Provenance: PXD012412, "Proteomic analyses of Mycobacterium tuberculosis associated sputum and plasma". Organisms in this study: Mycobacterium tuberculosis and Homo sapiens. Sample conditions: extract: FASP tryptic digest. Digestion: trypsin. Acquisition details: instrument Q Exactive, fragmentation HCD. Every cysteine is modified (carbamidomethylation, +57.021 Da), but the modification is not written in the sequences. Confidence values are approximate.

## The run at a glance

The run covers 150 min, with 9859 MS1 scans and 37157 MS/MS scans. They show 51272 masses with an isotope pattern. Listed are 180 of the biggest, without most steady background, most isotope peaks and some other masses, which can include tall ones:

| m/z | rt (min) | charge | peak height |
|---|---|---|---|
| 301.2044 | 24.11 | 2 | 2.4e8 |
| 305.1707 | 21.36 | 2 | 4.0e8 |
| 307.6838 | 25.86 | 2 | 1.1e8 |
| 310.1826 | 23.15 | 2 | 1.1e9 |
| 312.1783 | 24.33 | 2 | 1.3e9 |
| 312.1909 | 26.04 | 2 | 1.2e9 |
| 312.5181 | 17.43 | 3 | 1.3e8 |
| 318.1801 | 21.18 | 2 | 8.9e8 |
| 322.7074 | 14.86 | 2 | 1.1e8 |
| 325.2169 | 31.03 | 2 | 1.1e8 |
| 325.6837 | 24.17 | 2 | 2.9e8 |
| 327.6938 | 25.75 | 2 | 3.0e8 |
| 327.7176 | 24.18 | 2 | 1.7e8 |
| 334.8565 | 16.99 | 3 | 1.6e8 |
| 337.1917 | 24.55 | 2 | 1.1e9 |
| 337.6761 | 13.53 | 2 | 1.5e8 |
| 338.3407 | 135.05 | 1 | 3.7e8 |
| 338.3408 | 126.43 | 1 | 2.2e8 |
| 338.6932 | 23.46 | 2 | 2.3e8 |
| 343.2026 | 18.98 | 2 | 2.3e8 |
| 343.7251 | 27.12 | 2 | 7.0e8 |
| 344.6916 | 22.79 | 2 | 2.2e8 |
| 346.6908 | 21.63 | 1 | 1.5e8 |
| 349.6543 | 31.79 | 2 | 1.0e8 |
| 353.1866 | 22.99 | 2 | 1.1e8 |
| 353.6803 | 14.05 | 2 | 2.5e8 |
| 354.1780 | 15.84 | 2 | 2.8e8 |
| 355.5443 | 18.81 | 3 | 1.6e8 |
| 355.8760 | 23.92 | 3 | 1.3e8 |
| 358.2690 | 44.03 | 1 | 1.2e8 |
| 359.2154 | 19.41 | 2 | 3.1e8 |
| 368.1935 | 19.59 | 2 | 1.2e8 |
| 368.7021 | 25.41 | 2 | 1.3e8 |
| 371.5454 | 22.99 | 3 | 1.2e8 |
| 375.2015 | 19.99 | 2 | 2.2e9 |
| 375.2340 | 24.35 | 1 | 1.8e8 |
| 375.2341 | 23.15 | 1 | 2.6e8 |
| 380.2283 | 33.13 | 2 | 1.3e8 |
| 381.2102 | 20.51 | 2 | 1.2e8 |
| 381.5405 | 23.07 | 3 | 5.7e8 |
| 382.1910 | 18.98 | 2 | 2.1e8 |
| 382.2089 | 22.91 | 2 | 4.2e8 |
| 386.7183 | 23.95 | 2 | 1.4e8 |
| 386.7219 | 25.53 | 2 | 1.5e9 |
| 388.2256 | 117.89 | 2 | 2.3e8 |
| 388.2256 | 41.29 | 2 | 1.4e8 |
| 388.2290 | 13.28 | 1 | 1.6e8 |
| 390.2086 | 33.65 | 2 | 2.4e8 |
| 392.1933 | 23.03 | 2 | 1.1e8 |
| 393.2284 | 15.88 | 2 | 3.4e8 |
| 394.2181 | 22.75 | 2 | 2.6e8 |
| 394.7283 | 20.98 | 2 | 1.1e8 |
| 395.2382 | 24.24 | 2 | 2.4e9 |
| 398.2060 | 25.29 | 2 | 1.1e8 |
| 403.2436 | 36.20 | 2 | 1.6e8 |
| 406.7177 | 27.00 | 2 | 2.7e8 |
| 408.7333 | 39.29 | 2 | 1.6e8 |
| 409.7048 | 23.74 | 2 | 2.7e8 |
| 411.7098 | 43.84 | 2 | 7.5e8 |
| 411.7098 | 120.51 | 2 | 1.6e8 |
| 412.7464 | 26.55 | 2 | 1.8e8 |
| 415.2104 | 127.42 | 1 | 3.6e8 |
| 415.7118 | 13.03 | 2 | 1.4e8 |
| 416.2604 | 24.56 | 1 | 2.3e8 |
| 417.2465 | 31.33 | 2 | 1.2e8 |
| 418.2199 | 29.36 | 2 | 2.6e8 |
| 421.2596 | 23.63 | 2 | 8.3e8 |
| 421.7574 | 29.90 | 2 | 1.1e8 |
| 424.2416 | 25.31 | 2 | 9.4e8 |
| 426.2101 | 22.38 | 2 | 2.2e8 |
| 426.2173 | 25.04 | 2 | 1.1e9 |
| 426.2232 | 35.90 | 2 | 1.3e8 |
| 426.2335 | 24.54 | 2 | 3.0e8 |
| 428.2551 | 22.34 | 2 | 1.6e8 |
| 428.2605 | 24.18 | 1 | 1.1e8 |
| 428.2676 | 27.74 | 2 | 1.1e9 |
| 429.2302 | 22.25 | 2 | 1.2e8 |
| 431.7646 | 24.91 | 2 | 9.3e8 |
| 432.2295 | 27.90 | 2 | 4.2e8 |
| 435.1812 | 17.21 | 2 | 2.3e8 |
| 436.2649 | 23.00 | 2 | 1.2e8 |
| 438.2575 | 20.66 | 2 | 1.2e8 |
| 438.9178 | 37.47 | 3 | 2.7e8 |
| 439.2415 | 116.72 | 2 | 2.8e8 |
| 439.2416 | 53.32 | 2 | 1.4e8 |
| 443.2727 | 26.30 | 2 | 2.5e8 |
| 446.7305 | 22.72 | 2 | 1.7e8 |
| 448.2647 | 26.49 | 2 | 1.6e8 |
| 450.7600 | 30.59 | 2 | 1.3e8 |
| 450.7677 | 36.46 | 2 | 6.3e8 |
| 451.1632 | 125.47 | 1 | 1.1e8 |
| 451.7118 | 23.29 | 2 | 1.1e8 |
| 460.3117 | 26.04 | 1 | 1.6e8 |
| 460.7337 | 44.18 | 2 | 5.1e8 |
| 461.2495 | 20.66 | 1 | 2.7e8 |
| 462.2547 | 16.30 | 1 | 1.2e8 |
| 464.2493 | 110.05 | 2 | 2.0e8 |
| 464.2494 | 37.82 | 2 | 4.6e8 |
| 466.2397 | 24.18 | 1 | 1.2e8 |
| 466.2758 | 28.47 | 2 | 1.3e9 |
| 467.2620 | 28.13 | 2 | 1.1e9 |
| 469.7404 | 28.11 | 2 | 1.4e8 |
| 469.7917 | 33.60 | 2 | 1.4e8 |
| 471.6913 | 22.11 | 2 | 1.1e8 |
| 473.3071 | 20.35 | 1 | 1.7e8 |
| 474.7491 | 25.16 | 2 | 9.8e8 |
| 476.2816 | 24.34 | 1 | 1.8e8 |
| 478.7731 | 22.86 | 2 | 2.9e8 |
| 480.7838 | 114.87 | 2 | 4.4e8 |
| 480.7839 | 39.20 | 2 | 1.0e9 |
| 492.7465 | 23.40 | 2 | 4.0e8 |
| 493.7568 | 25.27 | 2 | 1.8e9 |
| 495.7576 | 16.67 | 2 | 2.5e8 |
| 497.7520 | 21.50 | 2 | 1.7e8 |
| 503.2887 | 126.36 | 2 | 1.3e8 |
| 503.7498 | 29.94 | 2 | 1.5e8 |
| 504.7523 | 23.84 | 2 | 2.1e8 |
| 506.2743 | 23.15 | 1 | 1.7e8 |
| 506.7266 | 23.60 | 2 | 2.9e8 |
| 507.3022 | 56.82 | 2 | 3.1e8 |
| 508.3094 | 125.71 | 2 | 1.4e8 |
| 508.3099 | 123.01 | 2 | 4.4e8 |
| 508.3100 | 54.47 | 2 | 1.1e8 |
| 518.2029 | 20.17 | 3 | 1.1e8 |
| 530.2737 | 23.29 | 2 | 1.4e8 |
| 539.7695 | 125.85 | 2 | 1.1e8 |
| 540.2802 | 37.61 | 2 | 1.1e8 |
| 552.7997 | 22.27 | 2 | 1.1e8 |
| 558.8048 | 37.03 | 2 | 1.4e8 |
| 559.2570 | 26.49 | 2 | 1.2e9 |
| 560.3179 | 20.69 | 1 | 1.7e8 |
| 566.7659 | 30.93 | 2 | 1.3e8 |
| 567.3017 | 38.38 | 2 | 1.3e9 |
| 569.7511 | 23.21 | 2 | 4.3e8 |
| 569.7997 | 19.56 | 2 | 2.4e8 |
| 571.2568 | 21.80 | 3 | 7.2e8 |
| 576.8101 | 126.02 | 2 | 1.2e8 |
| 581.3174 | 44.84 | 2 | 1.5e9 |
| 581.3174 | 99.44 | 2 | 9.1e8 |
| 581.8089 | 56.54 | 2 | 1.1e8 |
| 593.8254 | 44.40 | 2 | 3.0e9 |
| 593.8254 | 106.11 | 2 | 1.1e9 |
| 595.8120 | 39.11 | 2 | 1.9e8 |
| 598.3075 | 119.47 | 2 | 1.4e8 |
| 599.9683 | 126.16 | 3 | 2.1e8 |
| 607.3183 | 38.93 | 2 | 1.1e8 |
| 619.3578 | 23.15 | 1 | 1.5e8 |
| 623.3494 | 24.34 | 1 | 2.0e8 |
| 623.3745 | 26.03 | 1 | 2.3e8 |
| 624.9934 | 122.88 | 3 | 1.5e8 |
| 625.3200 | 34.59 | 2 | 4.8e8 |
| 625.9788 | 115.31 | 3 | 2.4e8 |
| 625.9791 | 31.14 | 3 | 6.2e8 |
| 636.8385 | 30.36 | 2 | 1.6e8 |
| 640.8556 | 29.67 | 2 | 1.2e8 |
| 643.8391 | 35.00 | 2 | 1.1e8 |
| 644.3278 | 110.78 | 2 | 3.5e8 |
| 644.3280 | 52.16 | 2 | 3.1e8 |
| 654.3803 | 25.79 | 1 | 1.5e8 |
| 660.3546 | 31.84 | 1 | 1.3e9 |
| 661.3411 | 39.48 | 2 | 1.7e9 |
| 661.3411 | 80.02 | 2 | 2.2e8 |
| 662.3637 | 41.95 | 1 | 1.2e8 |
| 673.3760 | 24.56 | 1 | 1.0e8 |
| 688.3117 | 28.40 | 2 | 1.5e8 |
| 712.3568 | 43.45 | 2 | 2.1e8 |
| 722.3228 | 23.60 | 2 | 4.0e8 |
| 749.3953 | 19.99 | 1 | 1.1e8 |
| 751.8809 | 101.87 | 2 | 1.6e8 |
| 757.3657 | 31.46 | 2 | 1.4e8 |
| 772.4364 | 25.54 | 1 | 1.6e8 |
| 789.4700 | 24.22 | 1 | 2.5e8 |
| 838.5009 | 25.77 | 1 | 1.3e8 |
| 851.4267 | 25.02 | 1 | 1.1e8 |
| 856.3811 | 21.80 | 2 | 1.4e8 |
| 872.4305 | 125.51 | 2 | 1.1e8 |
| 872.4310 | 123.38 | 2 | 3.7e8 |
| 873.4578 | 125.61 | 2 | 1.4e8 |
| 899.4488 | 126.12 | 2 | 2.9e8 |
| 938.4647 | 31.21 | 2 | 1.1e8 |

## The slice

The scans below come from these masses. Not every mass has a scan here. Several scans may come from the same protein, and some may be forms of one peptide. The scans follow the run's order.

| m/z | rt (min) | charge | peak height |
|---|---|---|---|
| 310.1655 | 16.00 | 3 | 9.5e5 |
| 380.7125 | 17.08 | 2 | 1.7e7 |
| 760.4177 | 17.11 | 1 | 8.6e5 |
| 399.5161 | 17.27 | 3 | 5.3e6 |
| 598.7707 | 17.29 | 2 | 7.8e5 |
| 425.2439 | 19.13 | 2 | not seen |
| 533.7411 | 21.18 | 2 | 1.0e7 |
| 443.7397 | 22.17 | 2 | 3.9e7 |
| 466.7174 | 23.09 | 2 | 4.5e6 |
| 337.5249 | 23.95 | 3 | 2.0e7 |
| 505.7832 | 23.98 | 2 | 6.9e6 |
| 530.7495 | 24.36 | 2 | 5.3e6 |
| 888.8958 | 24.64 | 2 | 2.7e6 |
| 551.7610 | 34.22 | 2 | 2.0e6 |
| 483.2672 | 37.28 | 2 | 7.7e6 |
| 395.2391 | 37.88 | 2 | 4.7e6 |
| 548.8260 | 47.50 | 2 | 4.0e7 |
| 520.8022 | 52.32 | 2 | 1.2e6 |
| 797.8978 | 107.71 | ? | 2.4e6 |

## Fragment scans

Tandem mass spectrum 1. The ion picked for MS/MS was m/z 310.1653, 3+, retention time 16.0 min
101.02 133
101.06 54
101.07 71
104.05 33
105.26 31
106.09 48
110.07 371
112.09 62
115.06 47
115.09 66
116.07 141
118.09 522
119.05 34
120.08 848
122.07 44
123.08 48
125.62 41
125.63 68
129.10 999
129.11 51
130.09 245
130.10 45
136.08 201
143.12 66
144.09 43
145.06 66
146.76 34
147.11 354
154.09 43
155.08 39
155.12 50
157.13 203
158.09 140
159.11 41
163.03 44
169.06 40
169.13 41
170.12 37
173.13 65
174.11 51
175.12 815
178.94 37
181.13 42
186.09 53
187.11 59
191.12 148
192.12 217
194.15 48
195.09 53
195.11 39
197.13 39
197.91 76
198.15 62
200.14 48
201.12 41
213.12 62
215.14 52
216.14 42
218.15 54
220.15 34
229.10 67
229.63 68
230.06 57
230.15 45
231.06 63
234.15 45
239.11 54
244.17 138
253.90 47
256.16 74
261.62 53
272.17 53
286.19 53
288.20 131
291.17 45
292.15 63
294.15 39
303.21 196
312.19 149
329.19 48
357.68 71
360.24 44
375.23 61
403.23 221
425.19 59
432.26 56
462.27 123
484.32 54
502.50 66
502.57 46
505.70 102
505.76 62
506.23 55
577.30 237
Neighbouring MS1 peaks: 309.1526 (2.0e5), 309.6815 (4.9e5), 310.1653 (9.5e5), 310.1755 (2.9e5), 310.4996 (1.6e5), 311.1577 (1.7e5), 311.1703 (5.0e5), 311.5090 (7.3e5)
Peptide candidates:
  LTHDSSIR, 99%
Explained peaks:
y1: 175.12
y2: 288.20
y3: 375.23
y4: 462.27
y5: 577.30
y6²⁺: 357.68
b2: 215.14
y1-NH3: 158.09
b2-H2O: 197.13
immonium H: 110.07
immonium R-NH3: 112.09

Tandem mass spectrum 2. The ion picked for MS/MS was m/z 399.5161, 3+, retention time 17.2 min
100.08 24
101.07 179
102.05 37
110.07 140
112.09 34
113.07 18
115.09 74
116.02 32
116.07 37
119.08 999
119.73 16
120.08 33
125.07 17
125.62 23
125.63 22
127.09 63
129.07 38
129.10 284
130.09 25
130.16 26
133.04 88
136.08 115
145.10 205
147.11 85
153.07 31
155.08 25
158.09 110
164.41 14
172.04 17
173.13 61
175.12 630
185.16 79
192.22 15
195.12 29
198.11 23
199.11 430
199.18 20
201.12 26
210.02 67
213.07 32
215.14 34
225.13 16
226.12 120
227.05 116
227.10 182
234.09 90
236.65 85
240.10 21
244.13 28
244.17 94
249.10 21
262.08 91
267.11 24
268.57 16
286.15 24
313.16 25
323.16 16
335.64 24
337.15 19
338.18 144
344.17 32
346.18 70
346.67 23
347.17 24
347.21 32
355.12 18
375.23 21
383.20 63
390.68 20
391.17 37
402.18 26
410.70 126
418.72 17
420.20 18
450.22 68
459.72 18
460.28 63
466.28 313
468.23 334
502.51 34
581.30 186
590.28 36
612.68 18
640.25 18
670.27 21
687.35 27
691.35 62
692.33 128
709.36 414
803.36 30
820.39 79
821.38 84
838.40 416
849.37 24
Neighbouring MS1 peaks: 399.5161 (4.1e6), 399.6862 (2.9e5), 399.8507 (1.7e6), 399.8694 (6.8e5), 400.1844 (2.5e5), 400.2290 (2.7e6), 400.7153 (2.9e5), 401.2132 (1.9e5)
Peptide candidates:
  TCPEQDKYR, 99%
Explained peaks:
y1: 175.12
y2: 338.18
y3: 466.28
y4: 581.30
y5: 709.36
y6: 838.40
y7²⁺: 468.23
b2: 262.08
y1-NH3: 158.09
y3-NH3²⁺: 225.13
y5-H2O: 691.35
y5-NH3: 692.33
y5-H2O²⁺: 346.18
y5-NH3²⁺: 346.67
y6-H2O: 820.39
y6-NH3: 821.38
y6-H2O²⁺: 410.70
a2: 234.09
int PE-CO: 199.11
int PE: 227.10
int DK: 244.13
immonium Q: 101.07
immonium E: 102.05
immonium R-NH3: 112.09
immonium C(cam): 133.04
immonium Y: 136.08

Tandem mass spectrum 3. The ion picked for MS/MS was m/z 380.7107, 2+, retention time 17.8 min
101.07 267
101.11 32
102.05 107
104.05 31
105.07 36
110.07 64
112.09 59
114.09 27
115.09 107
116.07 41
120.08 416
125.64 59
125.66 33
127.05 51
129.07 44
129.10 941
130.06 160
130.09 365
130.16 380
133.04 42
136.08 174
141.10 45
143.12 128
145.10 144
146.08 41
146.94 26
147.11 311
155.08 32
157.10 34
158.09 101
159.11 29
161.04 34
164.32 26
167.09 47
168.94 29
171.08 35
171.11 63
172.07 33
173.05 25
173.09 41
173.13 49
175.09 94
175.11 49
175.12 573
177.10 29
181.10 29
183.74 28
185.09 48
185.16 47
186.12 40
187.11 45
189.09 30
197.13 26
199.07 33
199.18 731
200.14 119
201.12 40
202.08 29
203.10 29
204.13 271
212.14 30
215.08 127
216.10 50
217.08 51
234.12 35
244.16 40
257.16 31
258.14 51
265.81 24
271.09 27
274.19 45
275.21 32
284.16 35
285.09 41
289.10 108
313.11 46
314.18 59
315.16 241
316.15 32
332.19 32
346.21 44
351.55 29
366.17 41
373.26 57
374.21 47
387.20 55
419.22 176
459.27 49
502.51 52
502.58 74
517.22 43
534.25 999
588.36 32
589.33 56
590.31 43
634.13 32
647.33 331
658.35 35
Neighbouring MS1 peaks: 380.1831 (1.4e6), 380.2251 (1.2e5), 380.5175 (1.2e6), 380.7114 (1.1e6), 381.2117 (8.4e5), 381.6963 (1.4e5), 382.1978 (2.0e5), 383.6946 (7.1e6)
Peptide candidates:
  LLDSQGK, 85%
  something else, 15%
Explained peaks:
y1: 147.11
y2: 204.13
y3: 332.19
y4: 419.22
y5: 534.25
y6: 647.33
y1-H2O: 129.10
y1-NH3: 130.09
y2-H2O: 186.12
y2-NH3: 187.11
y3-H2O: 314.18
y3-NH3: 315.16
y5-NH3: 517.22
a2: 199.18
immonium Q: 101.07
immonium K: 101.11

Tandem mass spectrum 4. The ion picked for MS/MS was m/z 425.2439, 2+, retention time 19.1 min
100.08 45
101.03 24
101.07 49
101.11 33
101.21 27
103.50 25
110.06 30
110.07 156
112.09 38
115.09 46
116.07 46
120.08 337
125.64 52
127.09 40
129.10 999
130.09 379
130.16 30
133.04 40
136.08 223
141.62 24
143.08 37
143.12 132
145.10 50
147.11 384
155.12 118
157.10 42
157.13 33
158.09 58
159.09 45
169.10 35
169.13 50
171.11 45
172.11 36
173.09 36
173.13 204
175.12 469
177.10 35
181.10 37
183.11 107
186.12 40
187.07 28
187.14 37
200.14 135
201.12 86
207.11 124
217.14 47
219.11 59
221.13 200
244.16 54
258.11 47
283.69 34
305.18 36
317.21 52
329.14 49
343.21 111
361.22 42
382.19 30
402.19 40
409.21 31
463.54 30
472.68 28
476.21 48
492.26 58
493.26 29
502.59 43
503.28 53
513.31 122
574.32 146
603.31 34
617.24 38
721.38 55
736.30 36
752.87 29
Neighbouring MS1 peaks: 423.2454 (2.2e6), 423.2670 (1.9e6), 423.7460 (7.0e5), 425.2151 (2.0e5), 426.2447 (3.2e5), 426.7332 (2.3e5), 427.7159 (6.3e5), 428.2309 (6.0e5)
Peptide candidates:
  KALQDFK, 45%
  KFAADAVK, 30%
  something else, 25%
More than one sequence is compatible with the scan.
Explained peaks (best match):
y1: 147.11
y3: 409.21
y6: 721.38
b2: 200.14
y1-H2O: 129.10
y1-NH3: 130.09
b2-NH3: 183.11
a1: 101.11
immonium Q: 101.07
immonium F: 120.08

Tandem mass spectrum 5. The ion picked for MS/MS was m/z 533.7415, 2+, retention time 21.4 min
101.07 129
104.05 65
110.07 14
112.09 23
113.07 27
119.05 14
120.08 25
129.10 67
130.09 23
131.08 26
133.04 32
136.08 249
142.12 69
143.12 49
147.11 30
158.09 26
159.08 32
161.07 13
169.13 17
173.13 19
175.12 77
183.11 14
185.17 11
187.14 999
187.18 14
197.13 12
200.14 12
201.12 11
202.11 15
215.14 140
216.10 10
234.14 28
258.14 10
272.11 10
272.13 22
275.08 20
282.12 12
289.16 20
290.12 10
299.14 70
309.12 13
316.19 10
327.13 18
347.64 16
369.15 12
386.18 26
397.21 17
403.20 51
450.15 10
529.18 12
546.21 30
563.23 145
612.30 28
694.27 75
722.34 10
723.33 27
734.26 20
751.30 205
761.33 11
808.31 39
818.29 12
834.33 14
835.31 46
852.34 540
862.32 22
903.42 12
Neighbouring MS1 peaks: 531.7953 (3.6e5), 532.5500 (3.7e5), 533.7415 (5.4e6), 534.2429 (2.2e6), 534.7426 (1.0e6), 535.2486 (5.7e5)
Peptide candidates:
  TITGMCNNR, 99%
Explained peaks:
y1: 175.12
y2: 289.16
y3: 403.20
y4: 563.23
y4²⁺: 282.12
y5: 694.27
y5²⁺: 347.64
y6: 751.30
y7: 852.34
b2: 215.14
b3: 316.19
y1-NH3: 158.09
y2-NH3: 272.13
y3-NH3: 386.18
y4-NH3: 546.21
y6-NH3: 734.26
y7-H2O: 834.33
y7-NH3: 835.31
b2-H2O: 197.13
a2: 187.14
int TG-CO: 131.08
int TG: 159.08
int TGM-H2O: 272.11
int CN: 275.08
int TGM: 290.12
int TGMC: 450.15
immonium M: 104.05
immonium R-NH3: 112.09
immonium C(cam): 133.04

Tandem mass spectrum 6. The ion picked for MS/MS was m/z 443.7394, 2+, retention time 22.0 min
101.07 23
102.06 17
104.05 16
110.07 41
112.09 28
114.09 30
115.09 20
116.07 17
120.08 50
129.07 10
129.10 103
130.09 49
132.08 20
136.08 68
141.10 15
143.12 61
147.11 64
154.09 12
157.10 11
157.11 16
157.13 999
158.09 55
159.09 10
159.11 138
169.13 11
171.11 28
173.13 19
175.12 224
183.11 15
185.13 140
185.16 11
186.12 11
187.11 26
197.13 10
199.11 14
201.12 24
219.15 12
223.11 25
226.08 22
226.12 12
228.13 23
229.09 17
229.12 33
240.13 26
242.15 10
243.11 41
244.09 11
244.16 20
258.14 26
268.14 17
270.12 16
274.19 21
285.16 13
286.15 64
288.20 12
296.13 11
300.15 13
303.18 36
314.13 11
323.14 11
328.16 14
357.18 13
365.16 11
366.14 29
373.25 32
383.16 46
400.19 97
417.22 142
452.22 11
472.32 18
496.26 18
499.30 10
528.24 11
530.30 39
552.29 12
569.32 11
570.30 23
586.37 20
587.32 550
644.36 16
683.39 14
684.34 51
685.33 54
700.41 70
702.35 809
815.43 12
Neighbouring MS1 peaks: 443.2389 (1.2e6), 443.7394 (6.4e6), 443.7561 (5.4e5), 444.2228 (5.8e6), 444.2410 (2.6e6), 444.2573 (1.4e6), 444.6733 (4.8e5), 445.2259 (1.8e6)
Peptide candidates:
  AIDGINQR, 99%
Explained peaks:
y1: 175.12
y2: 303.18
y3: 417.22
y4: 530.30
y5: 587.32
y6: 702.35
y7: 815.43
b2: 185.13
b3: 300.15
b4: 357.18
y1-H2O: 157.11
y1-NH3: 158.09
y2-NH3: 286.15
y3-NH3: 400.19
y5-NH3: 570.30
y6-H2O: 684.34
y6-NH3: 685.33
a2: 157.13
int GI-CO: 143.12
int GI: 171.11
int ID-CO: 201.12
int IN: 228.13
int ID: 229.12
int NQ: 243.11
immonium Q: 101.07
immonium R-NH3: 112.09

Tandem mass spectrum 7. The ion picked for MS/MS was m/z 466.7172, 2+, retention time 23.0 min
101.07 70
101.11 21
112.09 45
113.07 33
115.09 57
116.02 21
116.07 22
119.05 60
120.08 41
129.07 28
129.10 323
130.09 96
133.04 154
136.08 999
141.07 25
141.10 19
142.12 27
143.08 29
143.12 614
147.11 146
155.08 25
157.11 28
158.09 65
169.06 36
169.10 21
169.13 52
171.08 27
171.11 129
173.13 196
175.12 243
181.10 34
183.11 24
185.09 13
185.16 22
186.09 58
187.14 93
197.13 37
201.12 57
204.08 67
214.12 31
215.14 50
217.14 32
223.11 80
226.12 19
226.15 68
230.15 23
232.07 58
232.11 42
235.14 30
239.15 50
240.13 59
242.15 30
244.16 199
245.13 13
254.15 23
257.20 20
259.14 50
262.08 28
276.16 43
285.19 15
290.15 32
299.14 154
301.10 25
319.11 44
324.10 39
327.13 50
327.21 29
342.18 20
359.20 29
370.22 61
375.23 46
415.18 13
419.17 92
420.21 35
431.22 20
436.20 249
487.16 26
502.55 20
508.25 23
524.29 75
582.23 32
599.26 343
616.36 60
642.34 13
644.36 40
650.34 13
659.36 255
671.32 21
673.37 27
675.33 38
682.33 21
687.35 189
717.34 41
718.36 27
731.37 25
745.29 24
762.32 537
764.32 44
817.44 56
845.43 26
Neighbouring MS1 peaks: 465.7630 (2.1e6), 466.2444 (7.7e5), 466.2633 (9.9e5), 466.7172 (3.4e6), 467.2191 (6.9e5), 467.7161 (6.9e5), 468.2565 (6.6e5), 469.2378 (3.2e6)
Peptide candidates:
  AVYYCTR, 99%
Explained peaks:
y1: 175.12
y2: 276.16
y3: 436.20
y4: 599.26
y5: 762.32
b2: 171.11
y1-H2O: 157.11
y1-NH3: 158.09
y2-NH3: 259.14
y3-NH3: 419.17
y4-NH3: 582.23
y5-NH3: 745.29
a2: 143.12
int CT: 262.08
int YY-CO: 299.14
int YC: 324.10
int YY: 327.13
int YYC: 487.16
immonium R-NH3: 112.09
immonium C(cam): 133.04
immonium Y: 136.08

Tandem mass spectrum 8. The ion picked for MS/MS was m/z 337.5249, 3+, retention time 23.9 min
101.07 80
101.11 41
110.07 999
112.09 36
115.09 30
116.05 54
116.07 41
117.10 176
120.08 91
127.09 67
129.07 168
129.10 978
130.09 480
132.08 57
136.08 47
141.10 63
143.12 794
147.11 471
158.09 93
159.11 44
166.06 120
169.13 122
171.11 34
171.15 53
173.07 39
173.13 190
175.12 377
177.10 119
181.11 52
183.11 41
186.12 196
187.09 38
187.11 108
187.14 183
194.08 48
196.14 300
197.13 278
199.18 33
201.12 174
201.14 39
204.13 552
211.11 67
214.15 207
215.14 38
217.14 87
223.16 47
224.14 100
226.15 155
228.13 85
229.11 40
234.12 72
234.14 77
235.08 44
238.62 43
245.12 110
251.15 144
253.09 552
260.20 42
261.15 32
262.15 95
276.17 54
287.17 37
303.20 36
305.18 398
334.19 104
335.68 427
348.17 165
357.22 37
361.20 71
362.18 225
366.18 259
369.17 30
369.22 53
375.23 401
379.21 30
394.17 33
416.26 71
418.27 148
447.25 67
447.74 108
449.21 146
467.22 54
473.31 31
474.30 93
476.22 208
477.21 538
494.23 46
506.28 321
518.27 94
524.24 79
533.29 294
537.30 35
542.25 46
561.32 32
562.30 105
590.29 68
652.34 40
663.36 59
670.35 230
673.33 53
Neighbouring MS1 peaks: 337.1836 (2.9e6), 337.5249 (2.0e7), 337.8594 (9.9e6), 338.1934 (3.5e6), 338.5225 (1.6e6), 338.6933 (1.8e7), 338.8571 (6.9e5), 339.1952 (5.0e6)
Peptide candidates:
  VQIHDITGK, 99%
Explained peaks:
y1: 147.11
y2: 204.13
y3: 305.18
y4: 418.27
y5: 533.29
y6: 670.35
y6²⁺: 335.68
b2: 228.13
y1-H2O: 129.10
y1-NH3: 130.09
y2-H2O: 186.12
y2-NH3: 187.11
y3-H2O: 287.17
y4-NH3²⁺: 201.12
y6-H2O: 652.34
y8-H2O²⁺: 447.25
y8-NH3²⁺: 447.74
b2-NH3: 211.11
int IHD: 366.18
int QIH: 379.21
int HDIT: 467.22
int QIHD: 494.23
immonium Q: 101.07
immonium K: 101.11
immonium H: 110.07

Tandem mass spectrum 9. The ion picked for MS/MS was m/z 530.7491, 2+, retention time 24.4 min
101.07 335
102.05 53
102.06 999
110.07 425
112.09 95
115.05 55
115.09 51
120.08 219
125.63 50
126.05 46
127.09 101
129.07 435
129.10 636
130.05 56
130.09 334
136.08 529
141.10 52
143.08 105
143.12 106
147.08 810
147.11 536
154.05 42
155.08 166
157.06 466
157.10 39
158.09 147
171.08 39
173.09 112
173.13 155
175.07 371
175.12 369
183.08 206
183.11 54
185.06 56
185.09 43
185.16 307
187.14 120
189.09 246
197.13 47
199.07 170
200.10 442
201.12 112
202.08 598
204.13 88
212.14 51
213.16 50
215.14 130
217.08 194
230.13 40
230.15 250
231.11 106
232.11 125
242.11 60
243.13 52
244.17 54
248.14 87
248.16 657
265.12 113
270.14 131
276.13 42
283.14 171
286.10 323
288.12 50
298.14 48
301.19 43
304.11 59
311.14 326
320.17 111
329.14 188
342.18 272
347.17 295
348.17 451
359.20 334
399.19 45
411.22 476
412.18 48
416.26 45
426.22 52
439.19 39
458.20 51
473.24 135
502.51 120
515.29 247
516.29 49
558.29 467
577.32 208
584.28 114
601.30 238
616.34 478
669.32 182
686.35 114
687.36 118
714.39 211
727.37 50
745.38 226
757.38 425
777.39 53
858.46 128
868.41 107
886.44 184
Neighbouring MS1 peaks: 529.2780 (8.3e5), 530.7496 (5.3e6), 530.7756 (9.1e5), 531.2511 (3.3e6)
Peptide candidates:
  SSEAQFYTK, 99%
Explained peaks:
y1: 147.11
y2: 248.16
y3: 411.22
y4: 558.29
y5: 686.35
y6: 757.38
b2: 175.07
b3: 304.11
y1-H2O: 129.10
y1-NH3: 130.09
y2-H2O: 230.15
y5-NH3: 669.32
y7-H2O: 868.41
b2-H2O: 157.06
b3-H2O: 286.10
a2: 147.08
int SEA: 288.12
int EAQ-H2O: 311.14
int EAQ: 329.14
int AQF: 347.17
immonium Q: 101.07
immonium E: 102.06
immonium F: 120.08
immonium Y: 136.08

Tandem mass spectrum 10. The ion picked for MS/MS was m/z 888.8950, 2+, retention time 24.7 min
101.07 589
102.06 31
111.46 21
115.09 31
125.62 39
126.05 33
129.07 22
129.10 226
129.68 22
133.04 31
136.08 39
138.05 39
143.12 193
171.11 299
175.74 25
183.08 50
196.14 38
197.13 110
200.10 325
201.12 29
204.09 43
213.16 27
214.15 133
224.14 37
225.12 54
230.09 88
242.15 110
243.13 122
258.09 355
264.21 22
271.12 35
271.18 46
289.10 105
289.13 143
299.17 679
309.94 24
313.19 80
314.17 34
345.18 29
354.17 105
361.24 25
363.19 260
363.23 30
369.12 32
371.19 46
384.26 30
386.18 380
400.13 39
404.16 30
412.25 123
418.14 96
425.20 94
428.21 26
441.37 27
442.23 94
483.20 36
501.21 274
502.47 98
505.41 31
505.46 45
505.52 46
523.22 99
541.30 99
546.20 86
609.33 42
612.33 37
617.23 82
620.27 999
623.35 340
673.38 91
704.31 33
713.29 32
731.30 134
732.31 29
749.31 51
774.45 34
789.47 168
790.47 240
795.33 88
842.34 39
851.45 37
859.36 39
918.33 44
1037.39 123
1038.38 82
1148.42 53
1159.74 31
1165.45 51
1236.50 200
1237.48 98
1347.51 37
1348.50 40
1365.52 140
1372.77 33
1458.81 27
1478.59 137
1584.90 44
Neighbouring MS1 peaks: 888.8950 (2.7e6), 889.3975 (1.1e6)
Peptide candidates:
  VAQLEAQCQEPCKDT, 99%
Explained peaks:
y3: 363.19
y4: 523.22
y5: 620.27
y6: 749.31
y8: 1037.39
y9: 1165.45
y10: 1236.50
y11: 1365.52
b2: 171.11
b3: 299.17
b4: 412.25
b5: 541.30
b6: 612.33
y1-H2O: 102.06
y3-H2O: 345.18
y6-H2O: 731.30
y7-H2O: 859.36
y9-NH3: 1148.42
y11-H2O: 1347.51
y11-NH3: 1348.50
y13-NH3²⁺: 795.33
a2: 143.12
a3: 271.18
a4: 384.26
int AQL: 313.19
int LEA: 314.17
int QLE: 371.19
int PCK: 386.18
int CQE-H2O: 400.13
int CKD: 404.16
int CQE: 418.14
int AQLE: 442.23
int PCKD: 501.21
int QCQE: 546.20
immonium Q: 101.07
immonium C(cam): 133.04

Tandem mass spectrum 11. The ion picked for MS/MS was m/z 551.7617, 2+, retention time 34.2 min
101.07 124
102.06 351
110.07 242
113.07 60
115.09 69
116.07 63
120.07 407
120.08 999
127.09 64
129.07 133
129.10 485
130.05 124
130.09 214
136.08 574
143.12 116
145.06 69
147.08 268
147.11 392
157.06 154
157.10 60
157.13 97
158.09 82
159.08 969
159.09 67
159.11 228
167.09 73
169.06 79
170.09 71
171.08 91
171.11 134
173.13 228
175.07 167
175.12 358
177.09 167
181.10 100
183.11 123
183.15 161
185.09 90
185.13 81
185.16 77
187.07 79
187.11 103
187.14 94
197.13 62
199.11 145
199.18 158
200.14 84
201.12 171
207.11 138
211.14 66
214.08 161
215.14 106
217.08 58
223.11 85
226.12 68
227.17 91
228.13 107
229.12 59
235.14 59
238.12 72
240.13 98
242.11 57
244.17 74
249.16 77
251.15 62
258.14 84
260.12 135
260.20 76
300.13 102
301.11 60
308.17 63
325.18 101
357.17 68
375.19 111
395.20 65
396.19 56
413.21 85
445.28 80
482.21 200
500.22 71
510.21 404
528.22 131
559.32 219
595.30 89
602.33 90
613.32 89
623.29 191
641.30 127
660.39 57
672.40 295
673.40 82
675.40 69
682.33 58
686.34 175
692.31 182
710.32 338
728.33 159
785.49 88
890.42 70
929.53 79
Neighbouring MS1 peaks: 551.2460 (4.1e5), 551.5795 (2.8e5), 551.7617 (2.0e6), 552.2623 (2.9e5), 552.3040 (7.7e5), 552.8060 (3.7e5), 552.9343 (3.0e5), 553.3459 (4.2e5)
Peptide candidates:
  EGFGHLSPTGT, 99%
Explained peaks:
y1: 120.07
y2: 177.09
y4: 375.19
b2: 187.07
b5: 528.22
b6: 641.30
b7: 728.33
y3-H2O: 260.12
y4-H2O: 357.17
b2-H2O: 169.06
b5-H2O: 510.21
b6-H2O: 623.29
b7-H2O: 710.32
a1: 102.06
a2: 159.08
a5: 500.22
int GHL: 308.17
int GHLS: 395.20
immonium H: 110.07
immonium F: 120.08

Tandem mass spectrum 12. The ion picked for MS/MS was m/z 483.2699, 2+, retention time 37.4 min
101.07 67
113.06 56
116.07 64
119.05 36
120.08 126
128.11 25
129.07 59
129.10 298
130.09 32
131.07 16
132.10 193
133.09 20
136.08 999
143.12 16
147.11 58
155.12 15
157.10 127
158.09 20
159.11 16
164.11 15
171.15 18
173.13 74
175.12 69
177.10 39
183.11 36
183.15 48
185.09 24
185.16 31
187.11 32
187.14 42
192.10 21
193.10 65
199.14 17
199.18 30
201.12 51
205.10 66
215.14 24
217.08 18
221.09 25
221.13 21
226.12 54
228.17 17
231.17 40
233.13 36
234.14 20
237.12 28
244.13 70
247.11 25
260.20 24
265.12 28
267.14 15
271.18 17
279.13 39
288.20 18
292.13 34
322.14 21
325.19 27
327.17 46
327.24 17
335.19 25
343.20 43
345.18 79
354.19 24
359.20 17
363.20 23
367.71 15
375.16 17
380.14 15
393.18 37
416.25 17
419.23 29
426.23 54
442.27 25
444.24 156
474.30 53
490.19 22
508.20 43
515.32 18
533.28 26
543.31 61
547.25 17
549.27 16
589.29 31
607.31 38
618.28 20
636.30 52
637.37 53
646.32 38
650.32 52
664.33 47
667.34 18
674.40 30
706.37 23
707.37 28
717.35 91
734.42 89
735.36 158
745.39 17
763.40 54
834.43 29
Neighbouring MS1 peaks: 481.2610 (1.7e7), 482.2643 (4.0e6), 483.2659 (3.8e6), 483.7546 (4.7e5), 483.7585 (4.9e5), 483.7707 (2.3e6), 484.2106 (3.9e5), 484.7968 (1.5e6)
Peptide candidates:
  AGYTDKVVI, 99%
Explained peaks:
y1: 132.10
y2: 231.17
y6: 674.40
b2: 129.07
b3: 292.13
b4: 393.18
b6: 636.30
b7: 735.36
b8: 834.43
b4-H2O: 375.16
b5-H2O: 490.19
b7-H2O: 717.35
a2: 101.07
a7: 707.37
int GYT: 322.14
int TDK-H2O: 327.17
int KVV: 327.24
int DKV: 343.20
int TDK: 345.18
int YTD: 380.14
int DKVV: 442.27
int TDKV: 444.24
immonium Y: 136.08

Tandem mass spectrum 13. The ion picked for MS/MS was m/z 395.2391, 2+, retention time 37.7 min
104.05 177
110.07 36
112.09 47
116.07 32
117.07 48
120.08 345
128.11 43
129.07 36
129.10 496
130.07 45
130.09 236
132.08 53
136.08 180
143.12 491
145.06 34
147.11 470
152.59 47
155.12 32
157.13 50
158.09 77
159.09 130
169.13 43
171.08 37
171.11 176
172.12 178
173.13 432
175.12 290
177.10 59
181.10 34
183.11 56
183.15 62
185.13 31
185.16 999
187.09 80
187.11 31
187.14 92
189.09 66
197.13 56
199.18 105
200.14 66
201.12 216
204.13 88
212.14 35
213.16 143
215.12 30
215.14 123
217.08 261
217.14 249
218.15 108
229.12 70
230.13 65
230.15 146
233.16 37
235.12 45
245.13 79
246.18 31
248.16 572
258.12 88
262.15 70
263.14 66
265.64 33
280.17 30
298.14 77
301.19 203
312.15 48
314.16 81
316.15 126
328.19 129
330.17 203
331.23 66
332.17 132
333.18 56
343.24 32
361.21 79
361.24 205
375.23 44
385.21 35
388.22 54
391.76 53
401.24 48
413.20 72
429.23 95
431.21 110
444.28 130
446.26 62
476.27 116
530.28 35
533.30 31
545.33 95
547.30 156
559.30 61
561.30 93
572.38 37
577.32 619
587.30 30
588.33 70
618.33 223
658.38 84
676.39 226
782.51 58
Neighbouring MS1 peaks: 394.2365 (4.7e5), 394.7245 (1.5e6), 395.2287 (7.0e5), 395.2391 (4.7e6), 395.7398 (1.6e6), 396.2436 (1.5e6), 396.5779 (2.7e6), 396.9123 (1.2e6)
Peptide candidates:
  LVTDLTK, 90%
Explained peaks:
y1: 147.11
y2: 248.16
y3: 361.24
y4: 476.27
y5: 577.32
y6: 676.39
b2: 213.16
y1-H2O: 129.10
y1-NH3: 130.09
y2-H2O: 230.15
y4-NH3²⁺: 230.13
y5-H2O: 559.30
a2: 185.16
int VTD-H2O: 298.14
int TDL-H2O: 312.15
int VTD: 316.15
int TDL: 330.17
int TDLT: 431.21

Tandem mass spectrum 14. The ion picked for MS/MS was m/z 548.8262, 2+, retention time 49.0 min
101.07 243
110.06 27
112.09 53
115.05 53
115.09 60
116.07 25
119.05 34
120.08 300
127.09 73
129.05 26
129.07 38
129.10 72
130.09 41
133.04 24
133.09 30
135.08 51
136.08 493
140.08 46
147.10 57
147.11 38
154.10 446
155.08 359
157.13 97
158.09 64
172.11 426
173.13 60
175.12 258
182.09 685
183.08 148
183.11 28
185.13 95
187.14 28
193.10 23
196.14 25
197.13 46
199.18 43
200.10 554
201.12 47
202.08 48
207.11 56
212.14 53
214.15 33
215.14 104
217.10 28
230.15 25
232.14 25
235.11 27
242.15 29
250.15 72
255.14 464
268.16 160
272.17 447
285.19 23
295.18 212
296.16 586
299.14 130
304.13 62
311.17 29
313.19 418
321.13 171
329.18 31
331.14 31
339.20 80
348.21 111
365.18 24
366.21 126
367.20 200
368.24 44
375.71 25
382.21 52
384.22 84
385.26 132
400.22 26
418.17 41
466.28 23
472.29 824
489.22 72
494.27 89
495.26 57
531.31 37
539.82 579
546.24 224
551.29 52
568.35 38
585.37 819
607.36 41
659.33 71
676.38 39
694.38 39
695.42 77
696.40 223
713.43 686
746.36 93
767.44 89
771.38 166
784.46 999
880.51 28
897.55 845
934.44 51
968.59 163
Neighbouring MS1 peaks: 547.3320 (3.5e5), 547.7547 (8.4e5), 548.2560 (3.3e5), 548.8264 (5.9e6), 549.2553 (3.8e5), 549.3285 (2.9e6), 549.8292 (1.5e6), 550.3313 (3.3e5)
Peptide candidates:
  QALAQISLPR, 99%
Explained peaks:
y1: 175.12
y2: 272.17
y3: 385.26
y4: 472.29
y5: 585.37
y6: 713.43
y7: 784.46
y8: 897.55
y9: 968.59
b2: 200.10
b3: 313.19
b4: 384.22
y1-NH3: 158.09
y2-NH3: 255.14
y5-NH3: 568.35
y6-H2O: 695.42
y6-NH3: 696.40
y6-H2O²⁺: 348.21
y7-NH3: 767.44
y8-NH3: 880.51
b2-H2O: 182.09
b2-NH3: 183.08
b3-H2O: 295.18
b3-NH3: 296.16
b4-H2O: 366.21
b4-NH3: 367.20
b5-H2O: 494.27
b5-NH3: 495.26
b6-H2O: 607.36
b7-H2O: 694.38
a1: 101.07
a2: 172.11
a3: 285.19
parent-H2O²⁺: 539.82
int AL-CO: 157.13
int IS-CO: 173.13
int IS-H2O: 183.11
int AL: 185.13
int IS: 201.12
int QI-CO: 214.15
int QI: 242.15
int AQIS: 400.22
immonium R-NH3: 112.09

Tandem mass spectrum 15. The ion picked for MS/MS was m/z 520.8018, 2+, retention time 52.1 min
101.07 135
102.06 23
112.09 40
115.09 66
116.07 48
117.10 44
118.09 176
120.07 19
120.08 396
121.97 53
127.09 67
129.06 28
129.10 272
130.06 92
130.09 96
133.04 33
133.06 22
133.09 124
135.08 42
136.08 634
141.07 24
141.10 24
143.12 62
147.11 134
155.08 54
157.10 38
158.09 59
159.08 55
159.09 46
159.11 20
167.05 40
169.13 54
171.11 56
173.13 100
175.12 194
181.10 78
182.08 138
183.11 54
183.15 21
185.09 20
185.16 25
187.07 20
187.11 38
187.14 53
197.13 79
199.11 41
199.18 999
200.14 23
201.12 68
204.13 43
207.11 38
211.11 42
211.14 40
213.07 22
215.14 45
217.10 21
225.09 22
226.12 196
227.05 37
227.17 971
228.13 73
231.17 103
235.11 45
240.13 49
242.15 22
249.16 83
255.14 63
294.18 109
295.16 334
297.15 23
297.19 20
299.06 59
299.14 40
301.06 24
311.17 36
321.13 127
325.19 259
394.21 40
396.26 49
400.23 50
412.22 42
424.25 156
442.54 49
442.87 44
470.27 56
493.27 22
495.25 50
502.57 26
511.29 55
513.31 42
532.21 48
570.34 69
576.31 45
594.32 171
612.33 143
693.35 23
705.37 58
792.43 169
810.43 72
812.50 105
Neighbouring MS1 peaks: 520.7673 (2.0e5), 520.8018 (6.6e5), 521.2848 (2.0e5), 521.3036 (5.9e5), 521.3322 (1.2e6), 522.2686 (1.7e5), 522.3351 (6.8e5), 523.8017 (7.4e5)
Peptide candidates:
  VPQVSTPTLV, 99%
Explained peaks:
y1: 118.09
y2: 231.17
b2: 197.13
b3: 325.19
b4: 424.25
b5: 511.29
b8: 810.43
b5-H2O: 493.27
b6-H2O: 594.32
b8-H2O: 792.43
a2: 169.13
a3: 297.19
a4: 396.26
immonium Q: 101.07

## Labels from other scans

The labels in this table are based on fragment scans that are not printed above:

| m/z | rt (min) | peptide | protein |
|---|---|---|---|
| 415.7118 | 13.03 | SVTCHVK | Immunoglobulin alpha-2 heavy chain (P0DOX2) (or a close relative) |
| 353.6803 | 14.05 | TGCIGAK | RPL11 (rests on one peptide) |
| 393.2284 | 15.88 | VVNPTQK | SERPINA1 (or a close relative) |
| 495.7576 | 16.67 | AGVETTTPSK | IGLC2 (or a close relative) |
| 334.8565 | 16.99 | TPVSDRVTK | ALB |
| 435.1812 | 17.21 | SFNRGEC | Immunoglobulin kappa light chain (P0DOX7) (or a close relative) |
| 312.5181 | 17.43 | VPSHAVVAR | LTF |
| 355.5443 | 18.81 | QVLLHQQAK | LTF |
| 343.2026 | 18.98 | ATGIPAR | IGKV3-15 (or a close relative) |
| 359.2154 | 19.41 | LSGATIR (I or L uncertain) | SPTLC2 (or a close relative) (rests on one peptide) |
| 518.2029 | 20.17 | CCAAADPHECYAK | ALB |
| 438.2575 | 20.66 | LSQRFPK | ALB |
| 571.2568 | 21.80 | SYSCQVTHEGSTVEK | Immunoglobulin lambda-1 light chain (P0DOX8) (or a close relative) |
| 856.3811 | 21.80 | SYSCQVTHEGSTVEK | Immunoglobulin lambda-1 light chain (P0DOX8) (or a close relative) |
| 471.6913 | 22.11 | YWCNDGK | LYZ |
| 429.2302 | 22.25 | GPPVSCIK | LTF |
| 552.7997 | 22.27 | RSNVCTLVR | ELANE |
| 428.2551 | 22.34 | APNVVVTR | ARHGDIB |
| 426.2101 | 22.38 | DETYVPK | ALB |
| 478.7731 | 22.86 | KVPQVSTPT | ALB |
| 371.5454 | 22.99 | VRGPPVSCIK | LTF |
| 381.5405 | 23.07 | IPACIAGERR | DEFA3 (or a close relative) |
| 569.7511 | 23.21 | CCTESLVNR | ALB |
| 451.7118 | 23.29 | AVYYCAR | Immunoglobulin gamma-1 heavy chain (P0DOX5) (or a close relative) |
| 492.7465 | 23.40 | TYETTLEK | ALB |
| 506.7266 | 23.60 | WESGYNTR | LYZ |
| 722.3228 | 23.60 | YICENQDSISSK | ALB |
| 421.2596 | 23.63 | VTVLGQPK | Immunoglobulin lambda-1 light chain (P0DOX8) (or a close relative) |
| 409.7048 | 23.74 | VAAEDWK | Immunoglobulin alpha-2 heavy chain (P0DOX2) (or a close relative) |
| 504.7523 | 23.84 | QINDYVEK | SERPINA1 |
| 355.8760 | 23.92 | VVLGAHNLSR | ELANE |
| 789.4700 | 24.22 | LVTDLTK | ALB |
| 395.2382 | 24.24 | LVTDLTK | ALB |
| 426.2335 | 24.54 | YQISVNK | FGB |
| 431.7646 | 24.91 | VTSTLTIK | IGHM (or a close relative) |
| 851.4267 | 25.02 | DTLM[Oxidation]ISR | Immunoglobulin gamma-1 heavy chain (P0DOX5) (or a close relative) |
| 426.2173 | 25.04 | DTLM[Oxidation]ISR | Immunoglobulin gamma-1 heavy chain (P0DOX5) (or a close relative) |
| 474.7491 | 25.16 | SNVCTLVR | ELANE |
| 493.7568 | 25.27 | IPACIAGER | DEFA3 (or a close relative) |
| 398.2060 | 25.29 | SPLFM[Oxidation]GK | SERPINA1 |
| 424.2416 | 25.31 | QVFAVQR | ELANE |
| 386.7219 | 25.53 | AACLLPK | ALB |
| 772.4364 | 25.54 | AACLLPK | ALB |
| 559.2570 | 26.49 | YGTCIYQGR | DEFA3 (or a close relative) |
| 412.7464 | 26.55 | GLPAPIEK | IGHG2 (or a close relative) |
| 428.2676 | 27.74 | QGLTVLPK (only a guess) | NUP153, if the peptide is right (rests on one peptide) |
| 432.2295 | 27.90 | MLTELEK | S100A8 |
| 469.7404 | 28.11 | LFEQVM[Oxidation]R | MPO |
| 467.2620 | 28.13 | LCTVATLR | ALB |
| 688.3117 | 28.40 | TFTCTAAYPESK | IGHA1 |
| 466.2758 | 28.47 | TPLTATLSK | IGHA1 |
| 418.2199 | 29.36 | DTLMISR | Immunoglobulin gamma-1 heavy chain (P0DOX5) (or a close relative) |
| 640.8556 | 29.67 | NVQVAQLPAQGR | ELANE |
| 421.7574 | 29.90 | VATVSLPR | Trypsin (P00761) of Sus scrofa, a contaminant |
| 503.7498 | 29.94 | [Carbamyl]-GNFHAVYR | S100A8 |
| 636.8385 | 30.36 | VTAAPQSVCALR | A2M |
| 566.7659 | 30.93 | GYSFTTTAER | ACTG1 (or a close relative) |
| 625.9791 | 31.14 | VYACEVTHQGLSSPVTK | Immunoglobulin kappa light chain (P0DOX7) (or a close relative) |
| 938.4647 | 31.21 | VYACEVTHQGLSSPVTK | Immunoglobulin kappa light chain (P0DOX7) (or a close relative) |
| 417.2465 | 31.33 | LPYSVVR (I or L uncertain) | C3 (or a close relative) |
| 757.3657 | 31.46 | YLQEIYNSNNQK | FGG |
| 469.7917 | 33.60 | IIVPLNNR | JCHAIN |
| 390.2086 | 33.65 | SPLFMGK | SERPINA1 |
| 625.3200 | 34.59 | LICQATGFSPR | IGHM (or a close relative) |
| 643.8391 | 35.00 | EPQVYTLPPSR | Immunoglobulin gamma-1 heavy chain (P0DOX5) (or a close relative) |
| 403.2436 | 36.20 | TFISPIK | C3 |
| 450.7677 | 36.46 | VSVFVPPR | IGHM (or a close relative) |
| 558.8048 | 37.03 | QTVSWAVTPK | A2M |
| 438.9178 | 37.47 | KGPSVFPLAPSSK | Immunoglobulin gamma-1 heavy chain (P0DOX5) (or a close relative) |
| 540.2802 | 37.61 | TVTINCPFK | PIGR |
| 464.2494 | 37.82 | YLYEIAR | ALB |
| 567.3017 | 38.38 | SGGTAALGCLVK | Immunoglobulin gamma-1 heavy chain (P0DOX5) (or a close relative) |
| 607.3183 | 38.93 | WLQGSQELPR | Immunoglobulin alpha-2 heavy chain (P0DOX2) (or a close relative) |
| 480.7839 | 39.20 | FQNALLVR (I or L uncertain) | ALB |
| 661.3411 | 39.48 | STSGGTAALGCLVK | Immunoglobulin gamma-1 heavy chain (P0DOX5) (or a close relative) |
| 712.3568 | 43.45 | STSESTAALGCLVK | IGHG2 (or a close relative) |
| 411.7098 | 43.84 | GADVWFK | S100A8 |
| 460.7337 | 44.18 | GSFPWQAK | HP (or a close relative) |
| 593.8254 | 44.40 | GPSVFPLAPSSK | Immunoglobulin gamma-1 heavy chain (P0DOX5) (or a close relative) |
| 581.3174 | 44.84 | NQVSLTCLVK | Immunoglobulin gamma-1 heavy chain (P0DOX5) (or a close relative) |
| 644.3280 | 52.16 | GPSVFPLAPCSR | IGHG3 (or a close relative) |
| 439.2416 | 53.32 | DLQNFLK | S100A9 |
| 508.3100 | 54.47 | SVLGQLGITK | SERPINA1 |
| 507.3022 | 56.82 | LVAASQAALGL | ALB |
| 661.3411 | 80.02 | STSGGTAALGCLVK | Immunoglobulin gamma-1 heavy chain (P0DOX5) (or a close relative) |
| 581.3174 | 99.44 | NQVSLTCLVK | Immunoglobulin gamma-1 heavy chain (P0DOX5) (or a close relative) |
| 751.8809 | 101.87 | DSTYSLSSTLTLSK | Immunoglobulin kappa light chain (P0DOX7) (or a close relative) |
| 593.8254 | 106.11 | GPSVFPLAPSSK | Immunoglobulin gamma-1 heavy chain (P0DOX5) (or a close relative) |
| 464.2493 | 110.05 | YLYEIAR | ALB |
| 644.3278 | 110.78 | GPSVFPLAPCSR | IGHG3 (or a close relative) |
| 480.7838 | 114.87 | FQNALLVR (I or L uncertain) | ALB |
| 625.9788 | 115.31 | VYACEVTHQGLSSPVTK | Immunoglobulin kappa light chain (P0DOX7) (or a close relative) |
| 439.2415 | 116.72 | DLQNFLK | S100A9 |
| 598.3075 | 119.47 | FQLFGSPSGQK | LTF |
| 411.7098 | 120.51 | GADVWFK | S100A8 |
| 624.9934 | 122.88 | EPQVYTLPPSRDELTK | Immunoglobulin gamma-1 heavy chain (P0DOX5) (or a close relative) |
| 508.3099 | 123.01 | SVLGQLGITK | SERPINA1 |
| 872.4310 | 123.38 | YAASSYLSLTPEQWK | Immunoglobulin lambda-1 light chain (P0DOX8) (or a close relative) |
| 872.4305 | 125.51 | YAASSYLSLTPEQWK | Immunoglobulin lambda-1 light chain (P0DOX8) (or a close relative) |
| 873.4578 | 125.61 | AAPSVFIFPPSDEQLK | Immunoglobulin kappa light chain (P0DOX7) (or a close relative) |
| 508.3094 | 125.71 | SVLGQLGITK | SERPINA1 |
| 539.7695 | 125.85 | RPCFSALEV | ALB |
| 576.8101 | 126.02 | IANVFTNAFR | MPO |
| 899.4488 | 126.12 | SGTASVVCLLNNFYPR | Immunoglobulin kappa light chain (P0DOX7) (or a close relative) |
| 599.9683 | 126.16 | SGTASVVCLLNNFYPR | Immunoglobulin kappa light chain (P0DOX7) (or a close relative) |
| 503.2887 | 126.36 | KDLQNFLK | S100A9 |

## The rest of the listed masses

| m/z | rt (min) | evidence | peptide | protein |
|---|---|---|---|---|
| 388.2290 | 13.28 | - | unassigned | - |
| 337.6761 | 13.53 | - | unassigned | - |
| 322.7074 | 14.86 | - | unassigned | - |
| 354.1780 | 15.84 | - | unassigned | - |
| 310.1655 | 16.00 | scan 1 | LTHDSSIR | FGG |
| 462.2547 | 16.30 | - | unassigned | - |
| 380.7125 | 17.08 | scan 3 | LLDSQGK | BPIFB1 (or a close relative) |
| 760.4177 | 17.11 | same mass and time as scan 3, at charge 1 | LLDSQGK | BPIFB1 (or a close relative) |
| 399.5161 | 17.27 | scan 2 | TCPEQDKYR | MPO |
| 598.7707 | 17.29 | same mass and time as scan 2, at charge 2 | TCPEQDKYR | MPO |
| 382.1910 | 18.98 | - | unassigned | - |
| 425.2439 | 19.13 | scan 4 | KALQDFK (only a guess) | SQOR, if the peptide is right |
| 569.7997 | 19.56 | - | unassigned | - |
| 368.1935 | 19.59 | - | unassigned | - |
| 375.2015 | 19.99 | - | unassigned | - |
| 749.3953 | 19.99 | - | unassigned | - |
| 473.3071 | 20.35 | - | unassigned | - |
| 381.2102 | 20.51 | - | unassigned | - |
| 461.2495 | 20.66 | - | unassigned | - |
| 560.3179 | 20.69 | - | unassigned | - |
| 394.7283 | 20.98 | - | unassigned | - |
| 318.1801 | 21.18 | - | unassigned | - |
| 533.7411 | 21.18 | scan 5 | TITGMCNNR | MPO |
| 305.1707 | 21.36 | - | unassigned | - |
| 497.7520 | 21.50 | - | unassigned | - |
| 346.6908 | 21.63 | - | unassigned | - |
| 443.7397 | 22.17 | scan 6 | AIDGINQR | CAMP |
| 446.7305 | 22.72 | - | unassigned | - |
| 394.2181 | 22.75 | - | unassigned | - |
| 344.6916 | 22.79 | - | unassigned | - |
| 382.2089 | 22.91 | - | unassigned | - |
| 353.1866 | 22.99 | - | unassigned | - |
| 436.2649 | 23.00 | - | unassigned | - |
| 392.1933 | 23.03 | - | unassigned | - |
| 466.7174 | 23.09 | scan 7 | AVYYCTR | IGHV3-49 (or a close relative) |
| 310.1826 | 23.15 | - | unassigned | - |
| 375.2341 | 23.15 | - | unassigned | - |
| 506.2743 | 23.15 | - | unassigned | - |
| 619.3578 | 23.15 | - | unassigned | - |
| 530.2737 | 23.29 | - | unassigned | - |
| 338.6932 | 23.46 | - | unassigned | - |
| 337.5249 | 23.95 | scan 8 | VQIHDITGK | FGG |
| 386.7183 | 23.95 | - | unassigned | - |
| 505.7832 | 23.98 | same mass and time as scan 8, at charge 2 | VQIHDITGK | FGG |
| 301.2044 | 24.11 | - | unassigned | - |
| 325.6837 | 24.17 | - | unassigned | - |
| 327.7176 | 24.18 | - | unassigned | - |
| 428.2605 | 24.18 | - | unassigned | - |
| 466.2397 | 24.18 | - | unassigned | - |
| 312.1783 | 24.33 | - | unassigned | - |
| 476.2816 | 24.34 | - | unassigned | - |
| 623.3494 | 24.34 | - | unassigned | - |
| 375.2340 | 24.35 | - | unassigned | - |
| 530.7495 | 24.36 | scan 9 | SSEAQFYTK | BPIFB1 |
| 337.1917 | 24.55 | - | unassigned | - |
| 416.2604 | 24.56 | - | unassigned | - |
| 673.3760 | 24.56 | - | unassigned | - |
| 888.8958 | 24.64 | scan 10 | VAQLEAQCQEPCKDT | FGG |
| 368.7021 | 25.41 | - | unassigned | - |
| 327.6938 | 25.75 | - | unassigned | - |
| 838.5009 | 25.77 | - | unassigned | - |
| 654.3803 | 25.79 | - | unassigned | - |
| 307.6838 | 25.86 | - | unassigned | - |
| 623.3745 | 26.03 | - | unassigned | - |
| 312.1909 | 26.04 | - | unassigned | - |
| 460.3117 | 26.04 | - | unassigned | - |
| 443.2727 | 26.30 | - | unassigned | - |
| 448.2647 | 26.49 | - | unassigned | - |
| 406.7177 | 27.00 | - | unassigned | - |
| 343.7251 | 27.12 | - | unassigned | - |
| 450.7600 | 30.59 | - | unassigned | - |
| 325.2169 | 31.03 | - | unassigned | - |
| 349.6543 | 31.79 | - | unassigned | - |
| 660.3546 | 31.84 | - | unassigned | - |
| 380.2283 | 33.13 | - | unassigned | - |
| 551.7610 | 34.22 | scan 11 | EGFGHLSPTGT | FGG |
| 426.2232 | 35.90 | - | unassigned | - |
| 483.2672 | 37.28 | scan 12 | AGYTDKVVI | ENO1 |
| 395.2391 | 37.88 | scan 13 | LVTDLTK | ALB |
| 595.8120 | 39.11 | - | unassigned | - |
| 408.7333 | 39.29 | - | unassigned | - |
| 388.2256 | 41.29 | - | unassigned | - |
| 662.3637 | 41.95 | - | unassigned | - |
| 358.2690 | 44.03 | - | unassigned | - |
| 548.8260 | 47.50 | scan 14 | QALAQISLPR | MPO |
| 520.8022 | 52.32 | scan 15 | VPQVSTPTLV | ALB |
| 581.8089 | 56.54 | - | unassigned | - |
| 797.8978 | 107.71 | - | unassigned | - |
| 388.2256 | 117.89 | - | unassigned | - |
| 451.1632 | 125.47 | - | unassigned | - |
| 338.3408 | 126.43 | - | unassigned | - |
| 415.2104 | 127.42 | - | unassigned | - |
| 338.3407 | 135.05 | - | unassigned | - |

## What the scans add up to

- Scans 1, 8, 10 and 11: 4 peptides of Fibrinogen gamma chain (FGG, P02679). These scans cover residues 127-134, 154-177 and 239-249 of its 453 residues.
- Scans 2, 5 and 14: 3 peptides of Myeloperoxidase (MPO, P05164). These scans cover residues 166-183 and 692-701 of its 745 residues.
- Scans 3 and 9: 2 peptides of BPI fold-containing family B member 1 (BPIFB1, Q8TDL5). These scans cover residues 252-258 and 383-391 of its 484 residues. 1 of the peptides could also come from a close relative.
- Scans 13 and 15: 2 peptides of Albumin (ALB, P02768). These scans cover residues 258-264 and 439-448 of its 609 residues.